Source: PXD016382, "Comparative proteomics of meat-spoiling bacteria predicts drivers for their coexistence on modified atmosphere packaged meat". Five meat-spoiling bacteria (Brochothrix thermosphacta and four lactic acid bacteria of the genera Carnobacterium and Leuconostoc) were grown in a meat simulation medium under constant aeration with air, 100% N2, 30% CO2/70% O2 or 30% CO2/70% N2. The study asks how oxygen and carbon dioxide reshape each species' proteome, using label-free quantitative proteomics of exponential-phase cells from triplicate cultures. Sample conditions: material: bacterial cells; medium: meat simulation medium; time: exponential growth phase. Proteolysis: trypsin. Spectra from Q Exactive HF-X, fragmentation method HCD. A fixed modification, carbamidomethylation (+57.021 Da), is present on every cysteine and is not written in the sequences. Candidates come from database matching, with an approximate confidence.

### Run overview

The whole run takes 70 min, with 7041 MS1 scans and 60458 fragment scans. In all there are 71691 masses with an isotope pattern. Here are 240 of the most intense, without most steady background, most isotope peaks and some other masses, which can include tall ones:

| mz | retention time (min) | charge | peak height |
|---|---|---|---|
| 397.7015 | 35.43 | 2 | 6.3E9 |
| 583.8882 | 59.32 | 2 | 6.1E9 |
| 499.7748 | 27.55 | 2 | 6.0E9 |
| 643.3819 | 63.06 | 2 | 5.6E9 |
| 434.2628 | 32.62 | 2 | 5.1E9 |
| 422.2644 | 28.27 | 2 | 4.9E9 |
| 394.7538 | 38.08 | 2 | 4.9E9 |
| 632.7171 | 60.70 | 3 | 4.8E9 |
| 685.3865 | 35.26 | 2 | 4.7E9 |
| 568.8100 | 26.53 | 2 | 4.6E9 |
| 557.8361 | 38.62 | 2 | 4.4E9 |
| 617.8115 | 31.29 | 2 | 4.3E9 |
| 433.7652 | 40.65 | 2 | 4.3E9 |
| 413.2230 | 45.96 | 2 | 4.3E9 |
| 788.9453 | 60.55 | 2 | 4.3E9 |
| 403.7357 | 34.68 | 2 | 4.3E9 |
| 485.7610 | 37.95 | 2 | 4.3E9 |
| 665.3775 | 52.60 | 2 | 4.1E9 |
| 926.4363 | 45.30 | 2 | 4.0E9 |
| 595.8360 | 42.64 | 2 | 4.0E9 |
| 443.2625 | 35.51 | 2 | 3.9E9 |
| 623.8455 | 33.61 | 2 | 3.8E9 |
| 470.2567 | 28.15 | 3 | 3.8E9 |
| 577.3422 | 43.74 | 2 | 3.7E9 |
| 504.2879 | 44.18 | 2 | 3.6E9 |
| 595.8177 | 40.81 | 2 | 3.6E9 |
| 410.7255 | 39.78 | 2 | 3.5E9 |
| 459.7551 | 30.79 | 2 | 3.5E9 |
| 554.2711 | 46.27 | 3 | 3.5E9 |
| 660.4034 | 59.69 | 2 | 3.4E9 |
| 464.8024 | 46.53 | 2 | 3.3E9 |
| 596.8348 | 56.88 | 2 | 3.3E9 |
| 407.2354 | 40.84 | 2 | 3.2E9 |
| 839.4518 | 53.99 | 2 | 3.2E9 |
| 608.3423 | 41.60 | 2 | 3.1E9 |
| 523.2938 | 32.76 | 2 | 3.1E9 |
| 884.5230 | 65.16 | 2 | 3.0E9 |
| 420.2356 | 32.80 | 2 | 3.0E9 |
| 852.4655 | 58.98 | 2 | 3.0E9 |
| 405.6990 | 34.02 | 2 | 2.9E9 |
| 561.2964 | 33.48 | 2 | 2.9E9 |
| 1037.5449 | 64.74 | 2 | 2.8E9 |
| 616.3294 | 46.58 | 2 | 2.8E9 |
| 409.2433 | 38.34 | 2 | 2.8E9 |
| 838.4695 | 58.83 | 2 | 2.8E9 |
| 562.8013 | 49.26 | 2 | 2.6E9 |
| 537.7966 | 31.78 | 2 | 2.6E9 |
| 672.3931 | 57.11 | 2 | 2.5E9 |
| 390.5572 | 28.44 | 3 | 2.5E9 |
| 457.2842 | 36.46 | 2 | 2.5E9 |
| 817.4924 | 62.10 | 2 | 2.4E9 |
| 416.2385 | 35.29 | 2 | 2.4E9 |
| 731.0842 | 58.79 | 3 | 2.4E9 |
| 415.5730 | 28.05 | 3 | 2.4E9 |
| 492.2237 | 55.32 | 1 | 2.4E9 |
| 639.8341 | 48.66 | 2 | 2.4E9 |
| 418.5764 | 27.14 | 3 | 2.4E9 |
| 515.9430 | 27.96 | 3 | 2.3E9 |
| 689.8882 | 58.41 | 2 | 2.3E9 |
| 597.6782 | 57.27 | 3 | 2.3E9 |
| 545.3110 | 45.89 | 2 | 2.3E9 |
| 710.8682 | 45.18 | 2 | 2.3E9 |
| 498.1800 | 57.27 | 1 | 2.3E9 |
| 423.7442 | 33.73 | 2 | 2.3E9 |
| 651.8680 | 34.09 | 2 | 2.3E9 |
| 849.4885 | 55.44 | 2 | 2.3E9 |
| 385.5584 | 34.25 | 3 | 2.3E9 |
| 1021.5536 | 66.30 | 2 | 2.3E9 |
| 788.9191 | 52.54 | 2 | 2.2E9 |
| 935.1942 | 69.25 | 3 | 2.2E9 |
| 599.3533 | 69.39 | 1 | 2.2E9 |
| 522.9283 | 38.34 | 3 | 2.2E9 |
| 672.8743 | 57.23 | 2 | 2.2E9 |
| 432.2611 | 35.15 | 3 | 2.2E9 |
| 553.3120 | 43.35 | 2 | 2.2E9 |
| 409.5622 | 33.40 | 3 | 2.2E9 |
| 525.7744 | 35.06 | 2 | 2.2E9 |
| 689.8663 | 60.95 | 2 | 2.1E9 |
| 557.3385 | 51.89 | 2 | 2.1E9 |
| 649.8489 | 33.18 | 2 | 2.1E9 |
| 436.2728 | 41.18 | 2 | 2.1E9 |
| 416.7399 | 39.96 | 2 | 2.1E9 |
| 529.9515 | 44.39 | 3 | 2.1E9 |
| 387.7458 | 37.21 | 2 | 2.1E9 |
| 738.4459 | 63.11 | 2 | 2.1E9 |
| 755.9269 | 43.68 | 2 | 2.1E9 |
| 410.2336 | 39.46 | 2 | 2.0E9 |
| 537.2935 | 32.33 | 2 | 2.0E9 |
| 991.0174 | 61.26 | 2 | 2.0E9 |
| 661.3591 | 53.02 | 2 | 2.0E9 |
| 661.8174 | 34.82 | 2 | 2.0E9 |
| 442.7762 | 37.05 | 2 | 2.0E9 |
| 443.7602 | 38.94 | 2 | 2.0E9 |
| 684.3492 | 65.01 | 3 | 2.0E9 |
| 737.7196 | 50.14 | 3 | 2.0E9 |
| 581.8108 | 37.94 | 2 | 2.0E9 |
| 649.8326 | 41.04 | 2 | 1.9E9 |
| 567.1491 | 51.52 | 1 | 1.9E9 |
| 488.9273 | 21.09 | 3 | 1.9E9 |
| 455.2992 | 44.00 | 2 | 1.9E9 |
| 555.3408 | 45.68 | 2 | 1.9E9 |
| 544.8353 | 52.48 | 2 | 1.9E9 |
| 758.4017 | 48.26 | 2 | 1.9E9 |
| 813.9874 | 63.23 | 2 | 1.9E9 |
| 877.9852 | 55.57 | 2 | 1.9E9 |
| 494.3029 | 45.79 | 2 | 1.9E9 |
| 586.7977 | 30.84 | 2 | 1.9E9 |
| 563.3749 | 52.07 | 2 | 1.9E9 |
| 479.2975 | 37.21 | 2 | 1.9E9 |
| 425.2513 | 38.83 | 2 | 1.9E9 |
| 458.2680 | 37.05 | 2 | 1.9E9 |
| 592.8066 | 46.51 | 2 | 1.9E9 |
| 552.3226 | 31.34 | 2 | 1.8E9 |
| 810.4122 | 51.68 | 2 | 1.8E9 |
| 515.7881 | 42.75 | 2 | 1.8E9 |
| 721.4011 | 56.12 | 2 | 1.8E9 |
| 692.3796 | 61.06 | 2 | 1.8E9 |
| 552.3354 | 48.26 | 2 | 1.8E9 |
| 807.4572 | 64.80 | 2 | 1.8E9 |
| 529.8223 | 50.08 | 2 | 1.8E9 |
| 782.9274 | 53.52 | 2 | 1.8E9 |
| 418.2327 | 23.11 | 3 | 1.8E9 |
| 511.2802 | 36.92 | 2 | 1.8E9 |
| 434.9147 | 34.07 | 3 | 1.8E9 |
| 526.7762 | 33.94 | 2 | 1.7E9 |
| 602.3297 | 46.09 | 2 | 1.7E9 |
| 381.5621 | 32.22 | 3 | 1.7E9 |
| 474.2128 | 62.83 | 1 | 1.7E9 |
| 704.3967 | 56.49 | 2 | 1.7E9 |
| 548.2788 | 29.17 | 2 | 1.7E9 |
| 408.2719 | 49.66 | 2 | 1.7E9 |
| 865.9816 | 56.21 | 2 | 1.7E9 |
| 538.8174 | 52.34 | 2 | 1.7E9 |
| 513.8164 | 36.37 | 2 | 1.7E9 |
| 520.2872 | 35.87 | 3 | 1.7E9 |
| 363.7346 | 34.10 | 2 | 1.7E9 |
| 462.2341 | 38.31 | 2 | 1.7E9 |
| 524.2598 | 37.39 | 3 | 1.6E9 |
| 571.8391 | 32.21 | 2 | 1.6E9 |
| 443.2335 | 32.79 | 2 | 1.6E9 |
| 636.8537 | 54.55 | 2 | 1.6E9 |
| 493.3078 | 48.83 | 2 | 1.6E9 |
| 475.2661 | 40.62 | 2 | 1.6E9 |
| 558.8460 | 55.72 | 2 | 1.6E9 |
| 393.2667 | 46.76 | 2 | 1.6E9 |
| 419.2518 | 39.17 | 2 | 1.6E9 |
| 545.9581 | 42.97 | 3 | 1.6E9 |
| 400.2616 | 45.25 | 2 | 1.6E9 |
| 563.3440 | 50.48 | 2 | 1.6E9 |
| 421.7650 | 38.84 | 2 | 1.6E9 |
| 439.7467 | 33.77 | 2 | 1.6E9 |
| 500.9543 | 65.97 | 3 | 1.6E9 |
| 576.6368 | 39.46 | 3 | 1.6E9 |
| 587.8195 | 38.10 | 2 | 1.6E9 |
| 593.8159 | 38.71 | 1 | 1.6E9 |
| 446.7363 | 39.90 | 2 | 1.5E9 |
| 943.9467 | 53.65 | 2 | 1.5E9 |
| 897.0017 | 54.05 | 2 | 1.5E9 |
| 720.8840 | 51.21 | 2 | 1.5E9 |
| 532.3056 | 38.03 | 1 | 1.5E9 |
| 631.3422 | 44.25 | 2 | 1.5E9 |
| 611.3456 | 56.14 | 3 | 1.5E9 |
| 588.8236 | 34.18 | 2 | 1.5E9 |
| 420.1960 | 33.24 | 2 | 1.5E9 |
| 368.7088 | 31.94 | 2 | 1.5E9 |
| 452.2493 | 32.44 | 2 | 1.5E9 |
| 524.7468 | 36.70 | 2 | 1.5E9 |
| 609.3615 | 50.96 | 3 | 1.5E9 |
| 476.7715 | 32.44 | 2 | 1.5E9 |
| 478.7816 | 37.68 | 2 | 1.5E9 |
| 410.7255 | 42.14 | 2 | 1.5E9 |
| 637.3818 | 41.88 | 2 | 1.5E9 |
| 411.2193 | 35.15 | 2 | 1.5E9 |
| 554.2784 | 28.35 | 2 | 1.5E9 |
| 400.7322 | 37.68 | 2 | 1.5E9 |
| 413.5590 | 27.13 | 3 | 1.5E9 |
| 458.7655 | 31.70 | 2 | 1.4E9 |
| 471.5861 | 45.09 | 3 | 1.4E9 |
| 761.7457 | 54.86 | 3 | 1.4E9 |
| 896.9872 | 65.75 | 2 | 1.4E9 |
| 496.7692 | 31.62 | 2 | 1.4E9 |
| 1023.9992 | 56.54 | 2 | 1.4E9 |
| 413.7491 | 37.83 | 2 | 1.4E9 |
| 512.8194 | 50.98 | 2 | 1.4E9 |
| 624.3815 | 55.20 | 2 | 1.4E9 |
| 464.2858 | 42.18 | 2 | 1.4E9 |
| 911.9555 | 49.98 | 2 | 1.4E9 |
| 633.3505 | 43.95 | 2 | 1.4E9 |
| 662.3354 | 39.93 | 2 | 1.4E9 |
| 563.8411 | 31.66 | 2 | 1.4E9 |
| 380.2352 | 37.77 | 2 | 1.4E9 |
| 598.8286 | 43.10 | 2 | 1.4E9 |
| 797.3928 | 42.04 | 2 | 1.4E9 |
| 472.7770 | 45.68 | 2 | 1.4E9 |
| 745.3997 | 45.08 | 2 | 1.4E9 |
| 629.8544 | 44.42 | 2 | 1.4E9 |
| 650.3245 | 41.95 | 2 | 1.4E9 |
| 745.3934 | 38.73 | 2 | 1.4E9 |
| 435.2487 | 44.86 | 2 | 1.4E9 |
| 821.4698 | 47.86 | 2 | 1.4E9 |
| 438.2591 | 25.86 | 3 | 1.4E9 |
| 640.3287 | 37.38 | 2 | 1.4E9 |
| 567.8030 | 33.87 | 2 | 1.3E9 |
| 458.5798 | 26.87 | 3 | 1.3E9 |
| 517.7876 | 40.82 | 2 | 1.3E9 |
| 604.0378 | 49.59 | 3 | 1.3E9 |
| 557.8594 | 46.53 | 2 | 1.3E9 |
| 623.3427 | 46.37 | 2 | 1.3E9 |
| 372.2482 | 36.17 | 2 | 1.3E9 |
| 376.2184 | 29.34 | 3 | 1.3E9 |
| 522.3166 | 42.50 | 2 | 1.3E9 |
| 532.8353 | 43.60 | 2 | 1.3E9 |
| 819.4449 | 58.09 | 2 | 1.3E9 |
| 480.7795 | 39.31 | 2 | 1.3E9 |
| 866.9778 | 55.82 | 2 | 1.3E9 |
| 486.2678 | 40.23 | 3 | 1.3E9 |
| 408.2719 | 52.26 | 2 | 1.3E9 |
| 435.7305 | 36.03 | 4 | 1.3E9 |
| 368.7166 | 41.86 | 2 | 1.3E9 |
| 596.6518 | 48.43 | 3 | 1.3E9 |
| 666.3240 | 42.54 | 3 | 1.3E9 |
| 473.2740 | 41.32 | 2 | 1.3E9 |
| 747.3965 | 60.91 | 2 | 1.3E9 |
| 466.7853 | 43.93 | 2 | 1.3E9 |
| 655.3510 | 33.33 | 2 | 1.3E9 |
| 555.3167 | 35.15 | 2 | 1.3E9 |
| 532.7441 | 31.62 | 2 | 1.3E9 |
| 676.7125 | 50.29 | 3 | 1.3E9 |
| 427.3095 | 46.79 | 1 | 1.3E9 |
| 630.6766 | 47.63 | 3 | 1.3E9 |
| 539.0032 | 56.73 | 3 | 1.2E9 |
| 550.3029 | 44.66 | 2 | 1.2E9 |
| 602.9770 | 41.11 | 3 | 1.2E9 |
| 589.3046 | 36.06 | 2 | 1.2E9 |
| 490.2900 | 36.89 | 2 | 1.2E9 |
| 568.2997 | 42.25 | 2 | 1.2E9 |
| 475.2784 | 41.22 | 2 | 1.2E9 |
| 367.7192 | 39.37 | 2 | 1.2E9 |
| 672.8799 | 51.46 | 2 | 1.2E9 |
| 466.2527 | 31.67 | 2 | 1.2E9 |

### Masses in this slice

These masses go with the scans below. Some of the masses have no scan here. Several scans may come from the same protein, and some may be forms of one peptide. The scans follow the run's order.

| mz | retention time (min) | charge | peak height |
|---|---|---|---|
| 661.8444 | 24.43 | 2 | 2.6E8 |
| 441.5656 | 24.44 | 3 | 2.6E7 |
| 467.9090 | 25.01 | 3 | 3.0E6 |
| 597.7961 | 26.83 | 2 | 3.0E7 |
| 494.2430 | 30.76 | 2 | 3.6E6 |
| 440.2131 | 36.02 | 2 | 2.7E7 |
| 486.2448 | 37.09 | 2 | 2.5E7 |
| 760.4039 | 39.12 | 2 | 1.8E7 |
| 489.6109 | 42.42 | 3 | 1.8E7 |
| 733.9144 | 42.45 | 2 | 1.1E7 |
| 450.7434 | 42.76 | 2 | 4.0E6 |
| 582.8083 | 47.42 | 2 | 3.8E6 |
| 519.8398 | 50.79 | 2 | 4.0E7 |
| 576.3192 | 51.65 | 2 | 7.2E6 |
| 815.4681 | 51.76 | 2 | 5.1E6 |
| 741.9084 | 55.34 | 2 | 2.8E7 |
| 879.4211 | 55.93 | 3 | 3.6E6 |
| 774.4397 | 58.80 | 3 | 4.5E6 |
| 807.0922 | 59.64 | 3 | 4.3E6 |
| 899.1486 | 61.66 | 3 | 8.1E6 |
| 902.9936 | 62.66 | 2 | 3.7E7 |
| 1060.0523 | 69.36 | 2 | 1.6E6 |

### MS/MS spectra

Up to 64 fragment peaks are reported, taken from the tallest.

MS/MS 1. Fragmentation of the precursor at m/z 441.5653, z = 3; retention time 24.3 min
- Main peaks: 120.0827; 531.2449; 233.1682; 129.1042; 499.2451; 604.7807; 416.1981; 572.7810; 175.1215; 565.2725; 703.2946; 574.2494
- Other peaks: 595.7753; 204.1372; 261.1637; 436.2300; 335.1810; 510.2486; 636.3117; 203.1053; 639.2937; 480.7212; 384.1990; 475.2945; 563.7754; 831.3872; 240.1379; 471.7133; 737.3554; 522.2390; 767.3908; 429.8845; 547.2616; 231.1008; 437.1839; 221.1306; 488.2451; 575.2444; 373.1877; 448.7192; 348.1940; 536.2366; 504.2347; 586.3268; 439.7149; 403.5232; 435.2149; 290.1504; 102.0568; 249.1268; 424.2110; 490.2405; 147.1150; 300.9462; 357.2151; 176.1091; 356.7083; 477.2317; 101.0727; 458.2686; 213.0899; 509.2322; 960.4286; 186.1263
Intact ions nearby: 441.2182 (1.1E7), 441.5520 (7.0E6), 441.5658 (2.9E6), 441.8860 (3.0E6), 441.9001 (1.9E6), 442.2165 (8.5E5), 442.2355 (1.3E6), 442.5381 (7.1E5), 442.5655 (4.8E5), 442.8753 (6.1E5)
Identified fragments: y1 147.1150, y2 204.1372, y3 335.1810, y4 436.2300, y5 565.2725, y6 636.3117, y7 737.3554, b3 357.2151, b4 458.2686, b5 586.3268, y1-H2O 129.1042, y2-H2O 186.1263, y5-H2O 547.2616, y8-H2O++ 424.2110, immonium Q 101.0727, immonium E 102.0568
Best candidate: KVETQTAETMGK (0.90)
Source protein: Nucleoid-associated protein BTBSAS_60042 (yaaK, A0A1D2KFA5)
Probably mixed in: LFTEKEHM[+15.9949]DR [z=3] - y1 175.1215, b2 261.1637, y2 290.1504, y4 574.2494, y5 703.2946, y6 831.3872, y7 960.4286

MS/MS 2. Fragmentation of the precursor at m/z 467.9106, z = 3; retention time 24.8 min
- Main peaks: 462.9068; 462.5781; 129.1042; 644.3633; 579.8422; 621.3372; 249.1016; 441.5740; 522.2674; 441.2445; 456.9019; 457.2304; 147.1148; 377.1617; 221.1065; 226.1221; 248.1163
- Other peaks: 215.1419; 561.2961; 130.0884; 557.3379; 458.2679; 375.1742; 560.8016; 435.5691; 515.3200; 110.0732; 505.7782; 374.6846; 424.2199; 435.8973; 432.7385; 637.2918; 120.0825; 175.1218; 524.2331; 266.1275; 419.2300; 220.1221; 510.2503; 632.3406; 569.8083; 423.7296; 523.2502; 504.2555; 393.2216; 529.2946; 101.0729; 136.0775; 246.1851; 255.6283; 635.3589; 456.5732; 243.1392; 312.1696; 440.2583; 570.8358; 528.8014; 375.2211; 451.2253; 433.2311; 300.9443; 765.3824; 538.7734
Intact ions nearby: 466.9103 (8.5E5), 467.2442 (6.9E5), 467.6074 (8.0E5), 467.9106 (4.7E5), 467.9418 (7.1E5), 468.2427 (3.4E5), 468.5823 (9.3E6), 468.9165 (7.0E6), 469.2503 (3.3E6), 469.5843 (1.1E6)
Identified fragments: y1 175.1218, y5 632.3406, y8++ 504.2555, b4 510.2503, b4++ 255.6283, b5++ 312.1696, immonium Q 101.0729, immonium H 110.0732
Best candidate: TRHDLM[+15.9949]SQEIR (0.90)
Source protein: NAD kinase (ppnKA, A0A1D2LYB7)

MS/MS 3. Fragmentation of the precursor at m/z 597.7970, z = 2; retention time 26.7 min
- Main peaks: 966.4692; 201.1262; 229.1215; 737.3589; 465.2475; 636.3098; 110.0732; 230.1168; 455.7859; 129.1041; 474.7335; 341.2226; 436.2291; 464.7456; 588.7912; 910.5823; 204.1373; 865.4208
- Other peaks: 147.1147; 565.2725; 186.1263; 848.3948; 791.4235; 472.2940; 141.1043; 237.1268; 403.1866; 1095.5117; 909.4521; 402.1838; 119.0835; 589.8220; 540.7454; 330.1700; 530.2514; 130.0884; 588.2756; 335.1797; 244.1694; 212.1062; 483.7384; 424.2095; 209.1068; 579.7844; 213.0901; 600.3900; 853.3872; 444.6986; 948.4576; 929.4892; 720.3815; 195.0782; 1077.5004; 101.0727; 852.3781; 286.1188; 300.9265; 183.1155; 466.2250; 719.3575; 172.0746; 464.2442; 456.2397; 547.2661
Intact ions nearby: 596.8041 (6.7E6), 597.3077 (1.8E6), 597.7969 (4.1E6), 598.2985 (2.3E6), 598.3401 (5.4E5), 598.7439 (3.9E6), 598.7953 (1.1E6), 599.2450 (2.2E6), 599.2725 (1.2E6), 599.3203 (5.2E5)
Relative to scan 1, this peptide measures about 128.09 Da lighter. Recurring here: that scan's y1, y2, y3, y4, y5, y6 and y7. Shifted by that mass: scan 1's b3 to 229.1215 (b2 here), b4 to 330.1700 (b3 here).
Identified fragments: y1 147.1147, y2 204.1373, y3 335.1797, y4 436.2291, y5 565.2725, y6 636.3098, y7 737.3589, y8 865.4208, y9 966.4692, y9++ 483.7384, y10 1095.5117, b2 229.1215, b3 330.1700, y1-H2O 129.1041, y1-NH3 130.0884, y2-H2O 186.1263, y5-H2O 547.2661, y8-NH3 848.3948, y8-H2O++ 424.2095, y9-H2O 948.4576, y9-H2O++ 474.7335, y10-H2O 1077.5004, a2 201.1262, precursor-H2O++ 588.7912, int. TQ-H2O 212.1062, int. TQ 230.1168, int. TAET 403.1866, immonium Q 101.0727
Best candidate: VETQTAETMGK (0.99)
Source protein: Nucleoid-associated protein BTBSAS_60042 (yaaK, A0A1D2KFA5)

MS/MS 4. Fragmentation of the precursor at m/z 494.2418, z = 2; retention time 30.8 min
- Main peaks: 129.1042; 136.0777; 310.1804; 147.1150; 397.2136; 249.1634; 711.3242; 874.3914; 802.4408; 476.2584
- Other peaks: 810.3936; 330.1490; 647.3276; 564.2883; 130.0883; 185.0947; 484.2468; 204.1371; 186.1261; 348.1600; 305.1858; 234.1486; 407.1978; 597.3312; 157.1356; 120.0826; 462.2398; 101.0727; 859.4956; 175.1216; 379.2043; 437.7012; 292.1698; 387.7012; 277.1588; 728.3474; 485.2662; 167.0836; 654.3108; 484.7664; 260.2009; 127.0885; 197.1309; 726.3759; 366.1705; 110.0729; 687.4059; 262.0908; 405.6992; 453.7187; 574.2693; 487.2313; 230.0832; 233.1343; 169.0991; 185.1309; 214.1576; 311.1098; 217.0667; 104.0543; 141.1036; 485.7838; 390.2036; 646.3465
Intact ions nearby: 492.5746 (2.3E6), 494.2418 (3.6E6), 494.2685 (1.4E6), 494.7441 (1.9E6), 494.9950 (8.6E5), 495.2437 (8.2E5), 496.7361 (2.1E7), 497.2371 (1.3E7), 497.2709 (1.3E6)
Identified fragments: y1 147.1150, y2 204.1371, y3 305.1858, y5 564.2883, y6 711.3242, y7 874.3914, y7++ 437.7012, b2 277.1588, y1-H2O 129.1042, y1-NH3 130.0883, y2-H2O 186.1261, y6-CH4SO 647.3276, y7-CH4SO 810.3936, y7-CH4SO++ 405.6992, a2 249.1634, precursor-CH4SO++ 462.2398, immonium Q 101.0727, immonium M 104.0543, immonium Y 136.0777
Best candidate: IYM[+15.9949]MQTGK (0.98)
Source protein: Elongation factor 4 (lepA, A0A1D2JX39)
Probably mixed in: M[+15.9949]NELSYSK [z=2] - y2 234.1486, b2 262.0908, y3 397.2136, y4 484.2468, y5 597.3312, y6 726.3759

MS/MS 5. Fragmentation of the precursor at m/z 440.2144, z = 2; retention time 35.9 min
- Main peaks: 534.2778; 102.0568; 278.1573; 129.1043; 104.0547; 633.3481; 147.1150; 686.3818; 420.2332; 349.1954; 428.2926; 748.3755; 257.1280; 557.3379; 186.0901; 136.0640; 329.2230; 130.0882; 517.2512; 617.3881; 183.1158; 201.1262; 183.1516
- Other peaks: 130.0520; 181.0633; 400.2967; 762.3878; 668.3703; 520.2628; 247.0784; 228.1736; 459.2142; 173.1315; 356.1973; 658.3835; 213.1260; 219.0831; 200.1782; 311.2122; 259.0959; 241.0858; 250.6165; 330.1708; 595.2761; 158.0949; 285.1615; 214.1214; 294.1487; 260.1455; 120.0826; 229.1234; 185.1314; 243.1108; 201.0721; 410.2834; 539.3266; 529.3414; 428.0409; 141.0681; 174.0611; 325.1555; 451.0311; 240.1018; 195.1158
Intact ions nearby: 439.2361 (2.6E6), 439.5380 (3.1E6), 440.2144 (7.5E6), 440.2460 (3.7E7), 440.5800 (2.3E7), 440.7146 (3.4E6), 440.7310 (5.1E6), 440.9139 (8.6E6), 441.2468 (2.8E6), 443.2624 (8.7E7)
Identified fragments: y1 147.1150, y2 278.1573, y4 520.2628, y5 633.3481, y6 748.3755, b2 247.0784, y1-H2O 129.1043, y1-NH3 130.0882, y2-H2O 260.1455, a2 219.0831, int. LNQ 356.1973, immonium M 104.0547
Best candidate: MDLNQMK (0.99)
Source protein: Elongation factor 4 (lepA, A0A1D2JX39)
Probably mixed in: KVTVEEVNAAMK [z=3] - b2 228.1736, b3 329.2230, y3 349.1954, y4 420.2332, b4 428.2926, y5 534.2778, b5 557.3379, b6 686.3818, y7 762.3878

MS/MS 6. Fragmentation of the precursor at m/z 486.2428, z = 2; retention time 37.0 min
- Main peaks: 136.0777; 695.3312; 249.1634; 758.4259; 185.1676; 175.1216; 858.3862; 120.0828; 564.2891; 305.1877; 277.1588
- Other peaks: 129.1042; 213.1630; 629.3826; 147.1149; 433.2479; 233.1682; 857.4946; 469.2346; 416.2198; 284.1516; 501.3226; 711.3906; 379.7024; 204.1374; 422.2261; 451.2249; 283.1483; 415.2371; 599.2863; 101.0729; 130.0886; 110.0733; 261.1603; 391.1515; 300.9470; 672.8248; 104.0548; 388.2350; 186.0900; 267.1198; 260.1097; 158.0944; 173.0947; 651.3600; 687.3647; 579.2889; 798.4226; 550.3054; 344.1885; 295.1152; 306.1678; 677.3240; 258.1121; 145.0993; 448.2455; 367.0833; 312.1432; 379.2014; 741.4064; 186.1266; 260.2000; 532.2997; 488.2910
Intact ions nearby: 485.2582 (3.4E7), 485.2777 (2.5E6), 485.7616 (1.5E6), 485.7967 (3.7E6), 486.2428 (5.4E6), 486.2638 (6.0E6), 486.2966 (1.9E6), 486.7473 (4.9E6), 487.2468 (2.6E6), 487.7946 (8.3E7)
Compared with scan 4, this peptide measures about 16.00 Da lighter. The peaks in common include that scan's b2, y1, y2, y3 and y5. Shifted by that mass: that scan's y6 to 695.3312.
Identified fragments: y1 147.1149, y2 204.1374, y3 305.1877, y4 433.2479, y5 564.2891, y6 695.3312, b2 277.1588, y1-H2O 129.1042, y1-NH3 130.0886, y2-H2O 186.1266, y4-H2O 415.2371, y4-NH3 416.2198, y6-H2O 677.3240, a2 249.1634, int. MQ 260.1097, int. YM-CO 267.1198, int. YM 295.1152, int. MMQ 391.1515, immonium Q 101.0729, immonium M 104.0548, immonium Y 136.0777
Best candidate: IYMMQTGK (0.90)
Source protein: Elongation factor 4 (lepA, A0A1D2JX39)
Probably mixed in: IVEQLNVR [z=2] - y1 175.1216, b2 213.1630, y3 388.2350, y4 501.3226, y5 629.3826, y6 758.4259, y7 857.4946

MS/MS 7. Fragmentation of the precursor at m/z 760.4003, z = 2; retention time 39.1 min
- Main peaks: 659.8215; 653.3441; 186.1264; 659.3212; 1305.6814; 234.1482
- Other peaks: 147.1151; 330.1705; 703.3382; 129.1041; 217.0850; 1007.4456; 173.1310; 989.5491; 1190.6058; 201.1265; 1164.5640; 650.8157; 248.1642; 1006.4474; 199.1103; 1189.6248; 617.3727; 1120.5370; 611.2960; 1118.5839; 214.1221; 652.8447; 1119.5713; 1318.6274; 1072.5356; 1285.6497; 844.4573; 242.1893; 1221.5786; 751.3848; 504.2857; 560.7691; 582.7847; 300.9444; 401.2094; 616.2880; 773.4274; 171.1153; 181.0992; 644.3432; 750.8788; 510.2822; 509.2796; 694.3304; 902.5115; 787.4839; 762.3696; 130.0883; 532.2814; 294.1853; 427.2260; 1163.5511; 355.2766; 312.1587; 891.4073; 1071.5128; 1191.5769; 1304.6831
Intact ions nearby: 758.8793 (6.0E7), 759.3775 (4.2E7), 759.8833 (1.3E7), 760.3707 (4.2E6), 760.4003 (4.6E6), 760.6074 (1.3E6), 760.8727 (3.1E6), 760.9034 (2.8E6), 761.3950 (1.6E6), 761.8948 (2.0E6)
Identified fragments: y1 147.1151, y2 248.1642, y4 504.2857, y5 617.3727, y7 787.4839, y8 902.5115, y9 989.5491, y10 1118.5839, y11 1189.6248, b2 217.0850, b3 330.1705, b4 401.2094, y1-H2O 129.1041, y1-NH3 130.0883, b3-H2O 312.1587, precursor-NH3++ 751.3848
Best candidate: TDIAESDAVIQQTK selected as M+1 (0.99)
Source protein: Ethanolamine utilization protein EutP (eutP, A0A1D2LYJ3)

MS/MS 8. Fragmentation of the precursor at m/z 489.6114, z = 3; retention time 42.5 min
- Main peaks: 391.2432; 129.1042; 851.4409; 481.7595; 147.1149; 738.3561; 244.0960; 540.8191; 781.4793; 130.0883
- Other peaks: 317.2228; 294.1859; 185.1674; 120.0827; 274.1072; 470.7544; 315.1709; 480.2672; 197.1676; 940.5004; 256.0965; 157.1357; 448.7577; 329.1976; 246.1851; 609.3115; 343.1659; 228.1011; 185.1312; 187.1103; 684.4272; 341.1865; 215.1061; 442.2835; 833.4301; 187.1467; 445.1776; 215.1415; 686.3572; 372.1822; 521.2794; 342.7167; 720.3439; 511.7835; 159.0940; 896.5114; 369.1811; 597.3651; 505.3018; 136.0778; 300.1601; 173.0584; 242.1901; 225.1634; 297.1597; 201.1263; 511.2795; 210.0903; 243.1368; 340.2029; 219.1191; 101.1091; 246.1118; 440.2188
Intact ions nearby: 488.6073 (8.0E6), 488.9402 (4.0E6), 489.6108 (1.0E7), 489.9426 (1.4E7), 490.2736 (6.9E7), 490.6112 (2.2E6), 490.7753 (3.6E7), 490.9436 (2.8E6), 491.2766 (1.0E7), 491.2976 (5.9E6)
Identified fragments: y3 329.1976, y4 442.2835, y7 684.4272, y7++ 342.7167, y8 781.4793, y8++ 391.2432, y9 896.5114, y9++ 448.7577, y10++ 505.3018, y11++ 540.8191, y12++ 597.3651, b2 173.0584, b3 274.1072, b3-H2O 256.0965, b4-H2O 369.1811, b5-H2O 440.2188, a3 246.1118, int. AID 300.1601, int. PGGK 340.2029, immonium K 101.1091
Best candidate: DGTIAIDPGGKLPGR (0.99)
Source protein: DNA-binding protein (CNY62_12500, A0A291KJJ5)
Probably mixed in: KLEEWFK [z=2] - y1 147.1149, b2 242.1901, y2 294.1859, y3 480.2672, y4 609.3115, b5 686.3572, y5 738.3561, b6 833.4301, y6 851.4409

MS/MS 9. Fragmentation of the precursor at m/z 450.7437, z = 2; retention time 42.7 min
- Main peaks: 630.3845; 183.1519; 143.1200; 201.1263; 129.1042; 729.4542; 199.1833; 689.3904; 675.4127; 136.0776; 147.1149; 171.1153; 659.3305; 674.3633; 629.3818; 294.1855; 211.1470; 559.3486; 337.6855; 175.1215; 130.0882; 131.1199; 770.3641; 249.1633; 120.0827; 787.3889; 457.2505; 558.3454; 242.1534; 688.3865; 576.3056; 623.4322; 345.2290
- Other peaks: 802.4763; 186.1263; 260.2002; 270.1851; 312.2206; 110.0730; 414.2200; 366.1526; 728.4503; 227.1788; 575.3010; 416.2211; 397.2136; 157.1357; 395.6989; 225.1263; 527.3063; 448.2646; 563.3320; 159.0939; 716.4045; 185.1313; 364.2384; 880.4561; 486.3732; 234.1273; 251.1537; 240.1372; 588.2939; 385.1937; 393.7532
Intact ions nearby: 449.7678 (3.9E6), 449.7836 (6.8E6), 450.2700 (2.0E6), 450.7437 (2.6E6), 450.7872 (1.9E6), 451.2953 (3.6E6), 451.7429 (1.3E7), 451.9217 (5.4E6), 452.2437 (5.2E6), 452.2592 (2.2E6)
Identified fragments: y1 147.1149, y2 294.1855, y3 457.2505, y4 588.2939, y5 659.3305, y6 787.3889, b2 242.1534, y1-H2O 129.1042, y1-NH3 130.0882, y6-NH3 770.3641, b2-NH3 225.1263, int. AMY 366.1526, immonium F 120.0827, immonium Y 136.0776
Best candidate: IQAMYFK (0.99)
Source protein: YdbS-like PH domain-containing protein (BTBSAS_10297, A0A2X0QCS3)

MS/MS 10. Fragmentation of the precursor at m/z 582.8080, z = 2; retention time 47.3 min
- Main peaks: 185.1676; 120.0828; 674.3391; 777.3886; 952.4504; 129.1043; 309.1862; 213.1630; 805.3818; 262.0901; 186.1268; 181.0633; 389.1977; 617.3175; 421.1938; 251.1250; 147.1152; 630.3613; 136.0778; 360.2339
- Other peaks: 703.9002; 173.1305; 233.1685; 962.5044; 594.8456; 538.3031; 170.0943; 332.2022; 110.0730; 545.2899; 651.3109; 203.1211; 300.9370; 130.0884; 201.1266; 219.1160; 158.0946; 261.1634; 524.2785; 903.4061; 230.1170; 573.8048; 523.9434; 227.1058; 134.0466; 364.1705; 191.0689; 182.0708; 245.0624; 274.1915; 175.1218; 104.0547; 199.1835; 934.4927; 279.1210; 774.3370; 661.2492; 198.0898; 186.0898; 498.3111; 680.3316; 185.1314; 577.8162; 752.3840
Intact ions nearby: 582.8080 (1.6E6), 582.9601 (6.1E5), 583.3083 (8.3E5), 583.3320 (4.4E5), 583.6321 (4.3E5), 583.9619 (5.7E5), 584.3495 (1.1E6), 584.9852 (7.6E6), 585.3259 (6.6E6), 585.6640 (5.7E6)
Identified fragments: y1 147.1152, y3 364.1705, y4 421.1938, y6 617.3175, y7 674.3391, y8 805.3818, y9 952.4504, b2 213.1630, b3 360.2339, y1-H2O 129.1043, y1-NH3 130.0884, y2-H2O 186.1268, a2 185.1676, precursor-H2O++ 573.8048, int. IF-CO 233.1685, int. FM-CO 251.1250, int. IF 261.1634, int. FM 279.1210, immonium M 104.0547, immonium F 120.0828
Best candidate: VIFMGPVGCGK (0.99)
Source protein: Ethanolamine utilization protein EutP (eutP, A0A1D2LYJ3)

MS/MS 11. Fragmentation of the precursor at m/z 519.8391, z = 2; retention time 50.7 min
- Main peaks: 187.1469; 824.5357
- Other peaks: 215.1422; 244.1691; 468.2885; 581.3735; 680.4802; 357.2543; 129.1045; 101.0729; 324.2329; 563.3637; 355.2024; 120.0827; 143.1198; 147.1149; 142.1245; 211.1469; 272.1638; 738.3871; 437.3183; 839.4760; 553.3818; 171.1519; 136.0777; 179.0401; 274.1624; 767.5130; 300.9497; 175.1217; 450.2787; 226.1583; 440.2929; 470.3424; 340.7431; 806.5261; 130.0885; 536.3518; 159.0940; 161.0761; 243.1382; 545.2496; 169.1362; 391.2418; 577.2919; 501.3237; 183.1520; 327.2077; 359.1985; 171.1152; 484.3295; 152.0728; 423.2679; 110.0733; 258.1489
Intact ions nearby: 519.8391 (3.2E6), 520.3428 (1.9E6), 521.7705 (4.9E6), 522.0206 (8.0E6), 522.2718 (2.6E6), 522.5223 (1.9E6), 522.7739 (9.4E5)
Identified fragments: y1 147.1149, y2 244.1691, y3 357.2543, y4 470.3424, y6 680.4802, y6++ 340.7431, y7 767.5130, y8 824.5357, b2 215.1422, b3 272.1638, b4 359.1985, y1-H2O 129.1045, y1-NH3 130.0885, y2-H2O 226.1583, y8-H2O 806.5261, a2 187.1469, int. IG-CO 143.1198, int. IG 171.1152, int. PL-CO 183.1520, int. PL 211.1469, int. IGS 258.1489, int. PLI 324.2329, int. IGSP 355.2024, int. PLIL 437.3183
Best candidate: TIGSPLILPK (0.99)
Source protein: NAD kinase (ppnKA, A0A1D2LYB7)

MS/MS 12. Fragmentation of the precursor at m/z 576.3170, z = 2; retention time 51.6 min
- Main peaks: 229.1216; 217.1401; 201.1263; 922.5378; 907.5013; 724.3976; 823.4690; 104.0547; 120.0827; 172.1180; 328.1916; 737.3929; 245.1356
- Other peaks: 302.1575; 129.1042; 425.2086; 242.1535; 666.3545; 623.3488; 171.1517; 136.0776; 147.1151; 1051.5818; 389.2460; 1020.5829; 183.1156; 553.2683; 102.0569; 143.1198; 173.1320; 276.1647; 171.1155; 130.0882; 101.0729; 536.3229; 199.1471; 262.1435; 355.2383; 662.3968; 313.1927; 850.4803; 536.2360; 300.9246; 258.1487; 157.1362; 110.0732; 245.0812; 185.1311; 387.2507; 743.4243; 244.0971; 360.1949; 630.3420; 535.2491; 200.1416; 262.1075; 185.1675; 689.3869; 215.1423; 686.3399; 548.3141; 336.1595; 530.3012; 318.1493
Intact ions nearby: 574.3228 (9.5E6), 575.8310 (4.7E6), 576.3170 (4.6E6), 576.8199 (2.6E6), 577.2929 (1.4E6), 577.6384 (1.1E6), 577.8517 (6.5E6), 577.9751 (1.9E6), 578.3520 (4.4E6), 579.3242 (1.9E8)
Identified fragments: y1 147.1151, y2 262.1435, y3 425.2086, y4 553.2683, y5 666.3545, y6 737.3929, y7 850.4803, y8 907.5013, y9 1020.5829, b2 245.1356, b3 302.1575, y1-H2O 129.1042, y1-NH3 130.0882, y6-H2O++ 360.1949, a2 217.1401, int. GLA 242.1535, int. ALQ 313.1927, int. LGLA 355.2383, immonium Q 101.0729, immonium M 104.0547, immonium Y 136.0776
Best candidate: MLGLALQYDK (0.99)
Source protein: Ethanolamine utilization protein EutP (eutP, A0A1D2LYJ3)

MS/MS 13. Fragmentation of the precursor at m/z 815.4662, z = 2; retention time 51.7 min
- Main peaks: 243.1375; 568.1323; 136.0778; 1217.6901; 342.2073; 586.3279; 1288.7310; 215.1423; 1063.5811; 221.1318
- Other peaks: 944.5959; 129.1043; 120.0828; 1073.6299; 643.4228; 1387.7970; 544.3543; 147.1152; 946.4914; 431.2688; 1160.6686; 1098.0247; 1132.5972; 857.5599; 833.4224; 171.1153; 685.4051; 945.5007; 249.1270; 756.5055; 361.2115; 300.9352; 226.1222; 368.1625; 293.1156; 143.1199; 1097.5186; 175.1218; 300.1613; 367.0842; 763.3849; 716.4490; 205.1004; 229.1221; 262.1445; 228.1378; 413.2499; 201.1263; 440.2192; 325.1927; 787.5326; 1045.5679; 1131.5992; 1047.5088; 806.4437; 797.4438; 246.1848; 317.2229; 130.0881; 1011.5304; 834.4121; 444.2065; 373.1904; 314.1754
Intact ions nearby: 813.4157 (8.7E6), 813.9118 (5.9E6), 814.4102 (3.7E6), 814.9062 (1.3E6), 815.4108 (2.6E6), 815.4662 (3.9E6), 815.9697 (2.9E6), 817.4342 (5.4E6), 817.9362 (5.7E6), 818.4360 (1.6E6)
Identified fragments: y1 147.1152, y2 246.1848, y3 317.2229, y4 431.2688, y5 544.3543, y6 643.4228, y7 756.5055, y8 857.5599, y9 944.5959, y10 1073.6299, y11 1160.6686, y12 1217.6901, y13 1288.7310, y14 1387.7970, b2 243.1375, b3 342.2073, b4 413.2499, y1-H2O 129.1043, y1-NH3 130.0881, y14-H2O++ 685.4051, a2 215.1423, int. VA-CO 143.1199, int. VA 171.1153, int. EV-CO 201.1263, int. LN 228.1378, int. EV 229.1221, int. EVA 300.1613
Best candidate: IEVAGSESTIVLNAVK (0.99)
Source protein: YdbS-like PH domain-containing protein (BTBSAS_10297, A0A2X0QCS3)

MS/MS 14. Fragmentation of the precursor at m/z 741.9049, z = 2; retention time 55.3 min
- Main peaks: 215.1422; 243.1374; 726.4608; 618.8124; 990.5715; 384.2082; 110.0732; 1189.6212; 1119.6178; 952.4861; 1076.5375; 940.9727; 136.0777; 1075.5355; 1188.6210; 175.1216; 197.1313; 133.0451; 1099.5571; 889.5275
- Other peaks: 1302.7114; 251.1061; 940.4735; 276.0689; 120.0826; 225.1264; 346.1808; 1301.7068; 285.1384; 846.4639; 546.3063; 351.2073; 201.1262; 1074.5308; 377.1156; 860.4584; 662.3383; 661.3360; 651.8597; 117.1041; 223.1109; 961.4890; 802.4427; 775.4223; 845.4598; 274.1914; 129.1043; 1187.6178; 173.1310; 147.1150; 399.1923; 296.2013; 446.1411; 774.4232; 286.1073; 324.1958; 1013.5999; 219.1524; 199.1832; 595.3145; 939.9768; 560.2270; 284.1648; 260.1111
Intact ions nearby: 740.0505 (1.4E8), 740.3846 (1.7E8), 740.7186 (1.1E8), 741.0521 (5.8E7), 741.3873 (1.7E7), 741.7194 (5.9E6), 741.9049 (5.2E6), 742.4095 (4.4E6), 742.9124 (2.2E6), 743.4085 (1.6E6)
Identified fragments: y1 175.1216, y2 274.1914, y6 726.4608, y7 889.5275, y8 990.5715, y9 1119.6178, b2 251.1061, y11-NH3 1302.7114, y11-NH3++ 651.8597, b3-H2O 346.1808, a2 223.1109, immonium Y 136.0777
Best candidate: YSIETYPLIEVR (0.99)
Source protein: NAD kinase (ppnKA, A0A1D2LYB7)

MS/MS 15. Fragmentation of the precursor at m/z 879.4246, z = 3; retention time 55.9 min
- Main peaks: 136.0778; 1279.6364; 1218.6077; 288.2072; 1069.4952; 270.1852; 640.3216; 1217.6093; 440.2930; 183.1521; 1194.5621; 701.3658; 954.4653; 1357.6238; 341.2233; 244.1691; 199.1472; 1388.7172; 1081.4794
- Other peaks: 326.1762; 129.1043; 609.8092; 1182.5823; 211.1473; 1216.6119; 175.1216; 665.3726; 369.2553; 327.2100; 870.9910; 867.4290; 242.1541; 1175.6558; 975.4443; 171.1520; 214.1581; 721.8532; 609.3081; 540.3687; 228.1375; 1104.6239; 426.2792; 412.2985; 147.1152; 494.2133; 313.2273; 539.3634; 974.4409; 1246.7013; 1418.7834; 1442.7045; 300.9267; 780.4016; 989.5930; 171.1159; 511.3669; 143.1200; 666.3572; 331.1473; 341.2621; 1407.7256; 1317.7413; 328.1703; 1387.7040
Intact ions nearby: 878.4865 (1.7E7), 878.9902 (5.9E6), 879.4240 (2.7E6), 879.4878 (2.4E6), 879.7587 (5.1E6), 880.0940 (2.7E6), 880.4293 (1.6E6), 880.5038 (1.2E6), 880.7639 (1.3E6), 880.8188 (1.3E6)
Identified fragments: y1 175.1216, y2 288.2072, y5 665.3726, y6 780.4016, y7 867.4290, y8 954.4653, y9 1069.4952, y10 1182.5823, y11 1279.6364, y11++ 640.3216, y12 1442.7045, y12++ 721.8532, b9 1081.4794, b10 1194.5621, b11 1357.6238, int. GL-CO 143.1200, int. GL 171.1159, int. PI-CO 183.1521, int. PI 211.1473, int. PID 326.1762, int. CGL 331.1473, int. YCGL 494.2133, immonium Y 136.0778
Best candidate: KMNPMVYCGLYPIDSSDYVDLR (0.99)
Source protein: Elongation factor 4 (lepA, A0A1D2JX39)
Probably mixed in: VVAVGLPSDSMDLNIPK [z=2] - y1 147.1152, b2 199.1472, y2 244.1691, b3 270.1852, b4 369.2553, b5 426.2792, b6 539.3634, y11 1216.6119

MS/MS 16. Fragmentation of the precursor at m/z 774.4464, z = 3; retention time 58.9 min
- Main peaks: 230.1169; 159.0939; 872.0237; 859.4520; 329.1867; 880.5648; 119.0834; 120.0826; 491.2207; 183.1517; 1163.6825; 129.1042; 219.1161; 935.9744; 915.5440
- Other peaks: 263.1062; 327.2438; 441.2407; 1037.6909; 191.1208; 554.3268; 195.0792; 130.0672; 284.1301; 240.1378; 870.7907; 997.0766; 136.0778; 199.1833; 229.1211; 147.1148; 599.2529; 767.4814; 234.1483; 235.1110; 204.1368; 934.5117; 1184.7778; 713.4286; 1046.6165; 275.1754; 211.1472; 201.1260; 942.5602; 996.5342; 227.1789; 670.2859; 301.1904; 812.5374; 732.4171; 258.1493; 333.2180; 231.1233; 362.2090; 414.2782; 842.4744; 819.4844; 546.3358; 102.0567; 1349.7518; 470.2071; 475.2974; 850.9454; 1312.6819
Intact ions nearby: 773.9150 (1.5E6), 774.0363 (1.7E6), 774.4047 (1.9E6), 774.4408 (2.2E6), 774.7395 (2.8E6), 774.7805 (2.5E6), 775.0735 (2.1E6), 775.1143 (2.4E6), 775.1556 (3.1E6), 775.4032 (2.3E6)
Identified fragments: y1 147.1148, y2 234.1483, y3 333.2180, y8 812.5374, y10 1037.6909, y17++ 872.0237, y18++ 915.5440, y19++ 997.0766, y20++ 1046.6165, b2 230.1169, b3 329.1867, y1-H2O 129.1042, a3 301.1904, int. GSI-H2O 240.1378, int. GSI 258.1493, immonium F 120.0826, immonium Y 136.0778
Best candidate: TQVYSPGFGSIFPKPVIGIVSK (0.90)
Source protein: Ethanolamine utilization protein EutP (eutP, A0A1D2LYJ3)
Probably mixed in: FDIDIPSDEKNLDGLNFLAGK [z=3] - y2 204.1368, b2 263.1062, y3 275.1754, b4 491.2207, y8 819.4844, y9 934.5117

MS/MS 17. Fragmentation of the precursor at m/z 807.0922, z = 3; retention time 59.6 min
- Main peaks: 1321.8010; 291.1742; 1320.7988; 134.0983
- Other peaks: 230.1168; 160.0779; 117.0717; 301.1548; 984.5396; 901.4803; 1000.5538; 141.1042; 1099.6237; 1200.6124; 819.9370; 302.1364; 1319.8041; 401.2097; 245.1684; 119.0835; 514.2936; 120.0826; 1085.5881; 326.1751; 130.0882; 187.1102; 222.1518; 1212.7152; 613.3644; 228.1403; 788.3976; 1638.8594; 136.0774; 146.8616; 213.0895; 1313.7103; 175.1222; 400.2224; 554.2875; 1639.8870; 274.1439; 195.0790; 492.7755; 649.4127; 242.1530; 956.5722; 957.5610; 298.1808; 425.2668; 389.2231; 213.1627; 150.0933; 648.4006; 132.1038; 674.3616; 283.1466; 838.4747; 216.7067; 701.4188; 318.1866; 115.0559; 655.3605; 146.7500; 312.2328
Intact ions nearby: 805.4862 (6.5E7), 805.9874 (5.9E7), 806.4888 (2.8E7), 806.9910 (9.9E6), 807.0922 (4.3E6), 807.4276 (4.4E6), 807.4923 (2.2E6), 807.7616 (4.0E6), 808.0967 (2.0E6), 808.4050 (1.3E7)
Identified fragments: y1 175.1222, y3 425.2668, y5 701.4188, y8 984.5396, y8++ 492.7755, y9 1085.5881, y10 1200.6124, y11 1313.7103, y14 1638.8594, y14++ 819.9370, y15++ 901.4803, b2 230.1168, b3 301.1548, b4 400.2224, b2-NH3 213.0895, b3-H2O 283.1466, immonium F 120.0826, immonium Y 136.0774
Best candidate: TQAVAFYPDIIDTPGEYILHR (0.99)
Source protein: Ethanolamine utilization protein EutP (eutP, A0A1D2LYJ3)

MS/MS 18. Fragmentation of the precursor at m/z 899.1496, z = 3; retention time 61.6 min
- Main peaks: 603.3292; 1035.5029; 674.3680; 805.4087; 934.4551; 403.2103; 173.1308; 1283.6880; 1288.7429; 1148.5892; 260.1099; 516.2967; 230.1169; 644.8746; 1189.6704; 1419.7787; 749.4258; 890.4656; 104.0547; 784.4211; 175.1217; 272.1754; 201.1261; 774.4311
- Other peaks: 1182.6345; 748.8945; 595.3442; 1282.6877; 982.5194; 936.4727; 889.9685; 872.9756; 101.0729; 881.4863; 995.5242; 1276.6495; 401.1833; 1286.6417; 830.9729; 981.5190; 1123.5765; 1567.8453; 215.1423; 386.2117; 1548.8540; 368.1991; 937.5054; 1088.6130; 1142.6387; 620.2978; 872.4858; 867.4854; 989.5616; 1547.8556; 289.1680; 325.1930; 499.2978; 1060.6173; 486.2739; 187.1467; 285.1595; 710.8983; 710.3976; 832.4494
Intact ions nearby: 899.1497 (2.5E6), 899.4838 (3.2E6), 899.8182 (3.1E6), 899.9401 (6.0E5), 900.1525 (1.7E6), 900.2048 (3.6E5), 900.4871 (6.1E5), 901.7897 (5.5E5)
Identified fragments: y1 175.1217, y2 289.1680, y3 403.2103, y4 516.2967, y5 603.3292, y6 674.3680, y7 805.4087, y8 934.4551, y9 1035.5029, y10 1148.5892, y11 1276.6495, b2 201.1261, b5 386.2117, b6 499.2978, b12 1189.6704, b12++ 595.3442, b13 1288.7429, b13++ 644.8746, b14 1419.7787, b14++ 710.3976, b15 1547.8556, b15++ 774.4311, b16++ 830.9729, b17++ 881.4863, b5-H2O 368.1991, b17-H2O++ 872.4858, b17-NH3++ 872.9756, b18-NH3++ 937.5054, a2 173.1308, int. TI-CO 187.1467, int. TI 215.1423, int. MQ 260.1099, immonium Q 101.0729, immonium M 104.0547, b14++ M+1 710.8983, b15 M+1 1548.8540
Best candidate: SLGGAIIHPTIEVMQLTEMASINNR (0.99)
Source protein: NAD kinase (ppnKA, A0A1D2LYB7)

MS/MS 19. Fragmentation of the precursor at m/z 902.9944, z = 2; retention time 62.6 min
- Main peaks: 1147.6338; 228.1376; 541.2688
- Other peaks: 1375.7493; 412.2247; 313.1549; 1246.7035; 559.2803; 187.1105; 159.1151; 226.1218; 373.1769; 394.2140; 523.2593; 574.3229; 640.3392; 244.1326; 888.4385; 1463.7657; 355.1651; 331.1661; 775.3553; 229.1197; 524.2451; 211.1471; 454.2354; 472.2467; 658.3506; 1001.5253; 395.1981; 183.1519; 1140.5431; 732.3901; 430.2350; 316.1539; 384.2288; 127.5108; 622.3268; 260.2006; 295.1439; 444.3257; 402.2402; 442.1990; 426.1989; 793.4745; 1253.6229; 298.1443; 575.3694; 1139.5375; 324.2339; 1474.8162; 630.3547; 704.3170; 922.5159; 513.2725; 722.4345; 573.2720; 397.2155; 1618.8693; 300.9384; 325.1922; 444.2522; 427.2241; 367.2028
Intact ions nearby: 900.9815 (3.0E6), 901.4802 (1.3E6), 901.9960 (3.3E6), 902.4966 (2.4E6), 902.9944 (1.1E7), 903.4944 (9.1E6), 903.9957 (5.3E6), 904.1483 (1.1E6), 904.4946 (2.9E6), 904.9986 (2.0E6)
Identified fragments: y2 260.2006, y4 444.3257, y5 575.3694, y6 722.4345, y7 793.4745, y8 922.5159, y10 1147.6338, y10++ 574.3229, y11 1246.7035, y12 1375.7493, y13 1474.8162, y15 1618.8693, b2 187.1105, b3 244.1326, b4 331.1661, b5 430.2350, b6 559.2803, b7 658.3506, b3-H2O 226.1218, b4-H2O 313.1549, b5-H2O 412.2247, b6-H2O 541.2688, b7-H2O 640.3392, a2 159.1151, a5 402.2402, a7 630.3547, int. VE 229.1197, int. SVE-H2O 298.1443, int. SVE 316.1539, int. VPQ 325.1922, int. PQE 355.1651, int. GSVE 373.1769, int. EVPQ 454.2354, int. PQEAF 573.2720, int. PQEAFM 704.3170
Best candidate: SVGSVEVPQEAFMAILK (0.99)
Source protein: Elongation factor 4 (lepA, A0A1D2JX39)

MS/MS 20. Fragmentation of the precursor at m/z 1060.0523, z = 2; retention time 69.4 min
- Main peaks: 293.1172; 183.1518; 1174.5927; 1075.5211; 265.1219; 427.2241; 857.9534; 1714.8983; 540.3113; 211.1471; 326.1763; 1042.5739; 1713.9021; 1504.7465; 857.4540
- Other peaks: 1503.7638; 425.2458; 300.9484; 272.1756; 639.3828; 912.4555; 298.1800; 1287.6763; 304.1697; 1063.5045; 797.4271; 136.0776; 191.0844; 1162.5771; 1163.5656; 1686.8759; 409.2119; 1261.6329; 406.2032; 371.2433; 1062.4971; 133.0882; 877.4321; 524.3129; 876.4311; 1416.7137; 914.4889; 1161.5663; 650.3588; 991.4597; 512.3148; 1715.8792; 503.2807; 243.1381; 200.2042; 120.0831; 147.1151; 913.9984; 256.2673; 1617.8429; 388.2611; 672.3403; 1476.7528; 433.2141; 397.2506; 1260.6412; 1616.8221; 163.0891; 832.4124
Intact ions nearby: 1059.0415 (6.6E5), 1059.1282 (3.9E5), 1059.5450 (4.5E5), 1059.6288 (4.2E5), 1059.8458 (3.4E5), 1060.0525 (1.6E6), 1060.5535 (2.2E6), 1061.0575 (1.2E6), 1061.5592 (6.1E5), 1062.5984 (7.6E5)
Identified fragments: y1 147.1151, y3 388.2611, y4 503.2807, y5 650.3588, y6 797.4271, y7 912.4555, y8 1075.5211, y9 1174.5927, y10 1287.6763, y11 1416.7137, y12 1503.7638, y13 1616.8221, y14 1713.9021, y14++ 857.4540, y15++ 913.9984, b2 293.1172, b3 406.2032, b7 832.4124, a2 265.1219, int. IP-CO 183.1518, int. IP 211.1471, int. EI 243.1381, int. PLS 298.1800, int. PLSE 427.2241, int. PLSEI 540.3113, int. PLSEIV 639.3828, immonium F 120.0831, immonium Y 136.0776, y14++ M+1 857.9534, y14 M+1 1714.8983
Best candidate: YEIPLSEIVYDFFDQLK (0.99)
Source protein: Elongation factor 4 (lepA, A0A1D2JX39)

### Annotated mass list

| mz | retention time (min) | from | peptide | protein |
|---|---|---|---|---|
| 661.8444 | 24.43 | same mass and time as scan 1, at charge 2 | KVETQTAETMGK | yaaK |
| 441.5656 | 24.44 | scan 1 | KVETQTAETMGK | yaaK |
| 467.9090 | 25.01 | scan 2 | TRHDLM[+15.9949]SQEIR | ppnKA |
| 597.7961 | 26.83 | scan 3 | VETQTAETMGK | yaaK |
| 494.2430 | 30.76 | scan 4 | IYM[+15.9949]MQTGK | lepA |
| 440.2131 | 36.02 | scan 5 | MDLNQMK | lepA |
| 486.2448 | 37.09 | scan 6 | IYMMQTGK | lepA |
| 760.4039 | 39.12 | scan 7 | TDIAESDAVIQQTK selected as M+1 | eutP |
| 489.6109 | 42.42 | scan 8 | DGTIAIDPGGKLPGR | DNA-binding protein (A0A291KJJ5) |
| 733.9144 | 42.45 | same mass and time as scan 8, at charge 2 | DGTIAIDPGGKLPGR | DNA-binding protein (A0A291KJJ5) |
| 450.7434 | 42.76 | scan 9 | IQAMYFK | YdbS-like PH domain-containing protein (A0A2X0QCS3) |
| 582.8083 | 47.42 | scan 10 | VIFMGPVGCGK | eutP |
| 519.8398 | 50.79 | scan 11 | TIGSPLILPK | ppnKA |
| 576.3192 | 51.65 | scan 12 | MLGLALQYDK | eutP |
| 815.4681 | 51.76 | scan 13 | IEVAGSESTIVLNAVK | YdbS-like PH domain-containing protein (A0A2X0QCS3) |
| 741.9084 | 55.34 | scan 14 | YSIETYPLIEVR | ppnKA |
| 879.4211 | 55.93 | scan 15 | KMNPMVYCGLYPIDSSDYVDLR | lepA |
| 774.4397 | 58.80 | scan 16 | TQVYSPGFGSIFPKPVIGIVSK | eutP |
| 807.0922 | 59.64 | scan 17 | TQAVAFYPDIIDTPGEYILHR | eutP |
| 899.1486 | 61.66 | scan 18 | SLGGAIIHPTIEVMQLTEMASINNR | ppnKA |
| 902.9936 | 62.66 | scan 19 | SVGSVEVPQEAFMAILK | lepA |
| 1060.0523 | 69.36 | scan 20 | YEIPLSEIVYDFFDQLK | lepA |

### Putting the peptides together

- Scans 1 and 3: 2 peptides of Nucleoid-associated protein BTBSAS_60042 (yaaK, A0A1D2KFA5). These scans cover residues 84-95 of its 106 residues.
- Scans 2, 11, 14 and 18: 4 peptides of NAD kinase (ppnKA, A0A1D2LYB7). These scans cover residues 7-17, 95-106, 165-189 and 193-202 of its 262 residues.
- Scans 4, 5, 6, 15, 19 and 20: 5 peptides of Elongation factor 4 (lepA, A0A1D2JX39). These scans cover residues 1-7, 232-239, 299-320, 453-469 and 587-603 of its 610 residues.
- Scans 7, 10, 12, 16 and 17: 5 peptides of Ethanolamine utilization protein EutP (eutP, A0A1D2LYJ3). These scans cover residues 4-14, 21-51 and 77-112 of its 147 residues.
- Scans 9 and 13: 2 peptides of YdbS-like PH domain-containing protein (BTBSAS_10297, A0A2X0QCS3). These scans cover residues 120-135 and 434-440 of its 485 residues.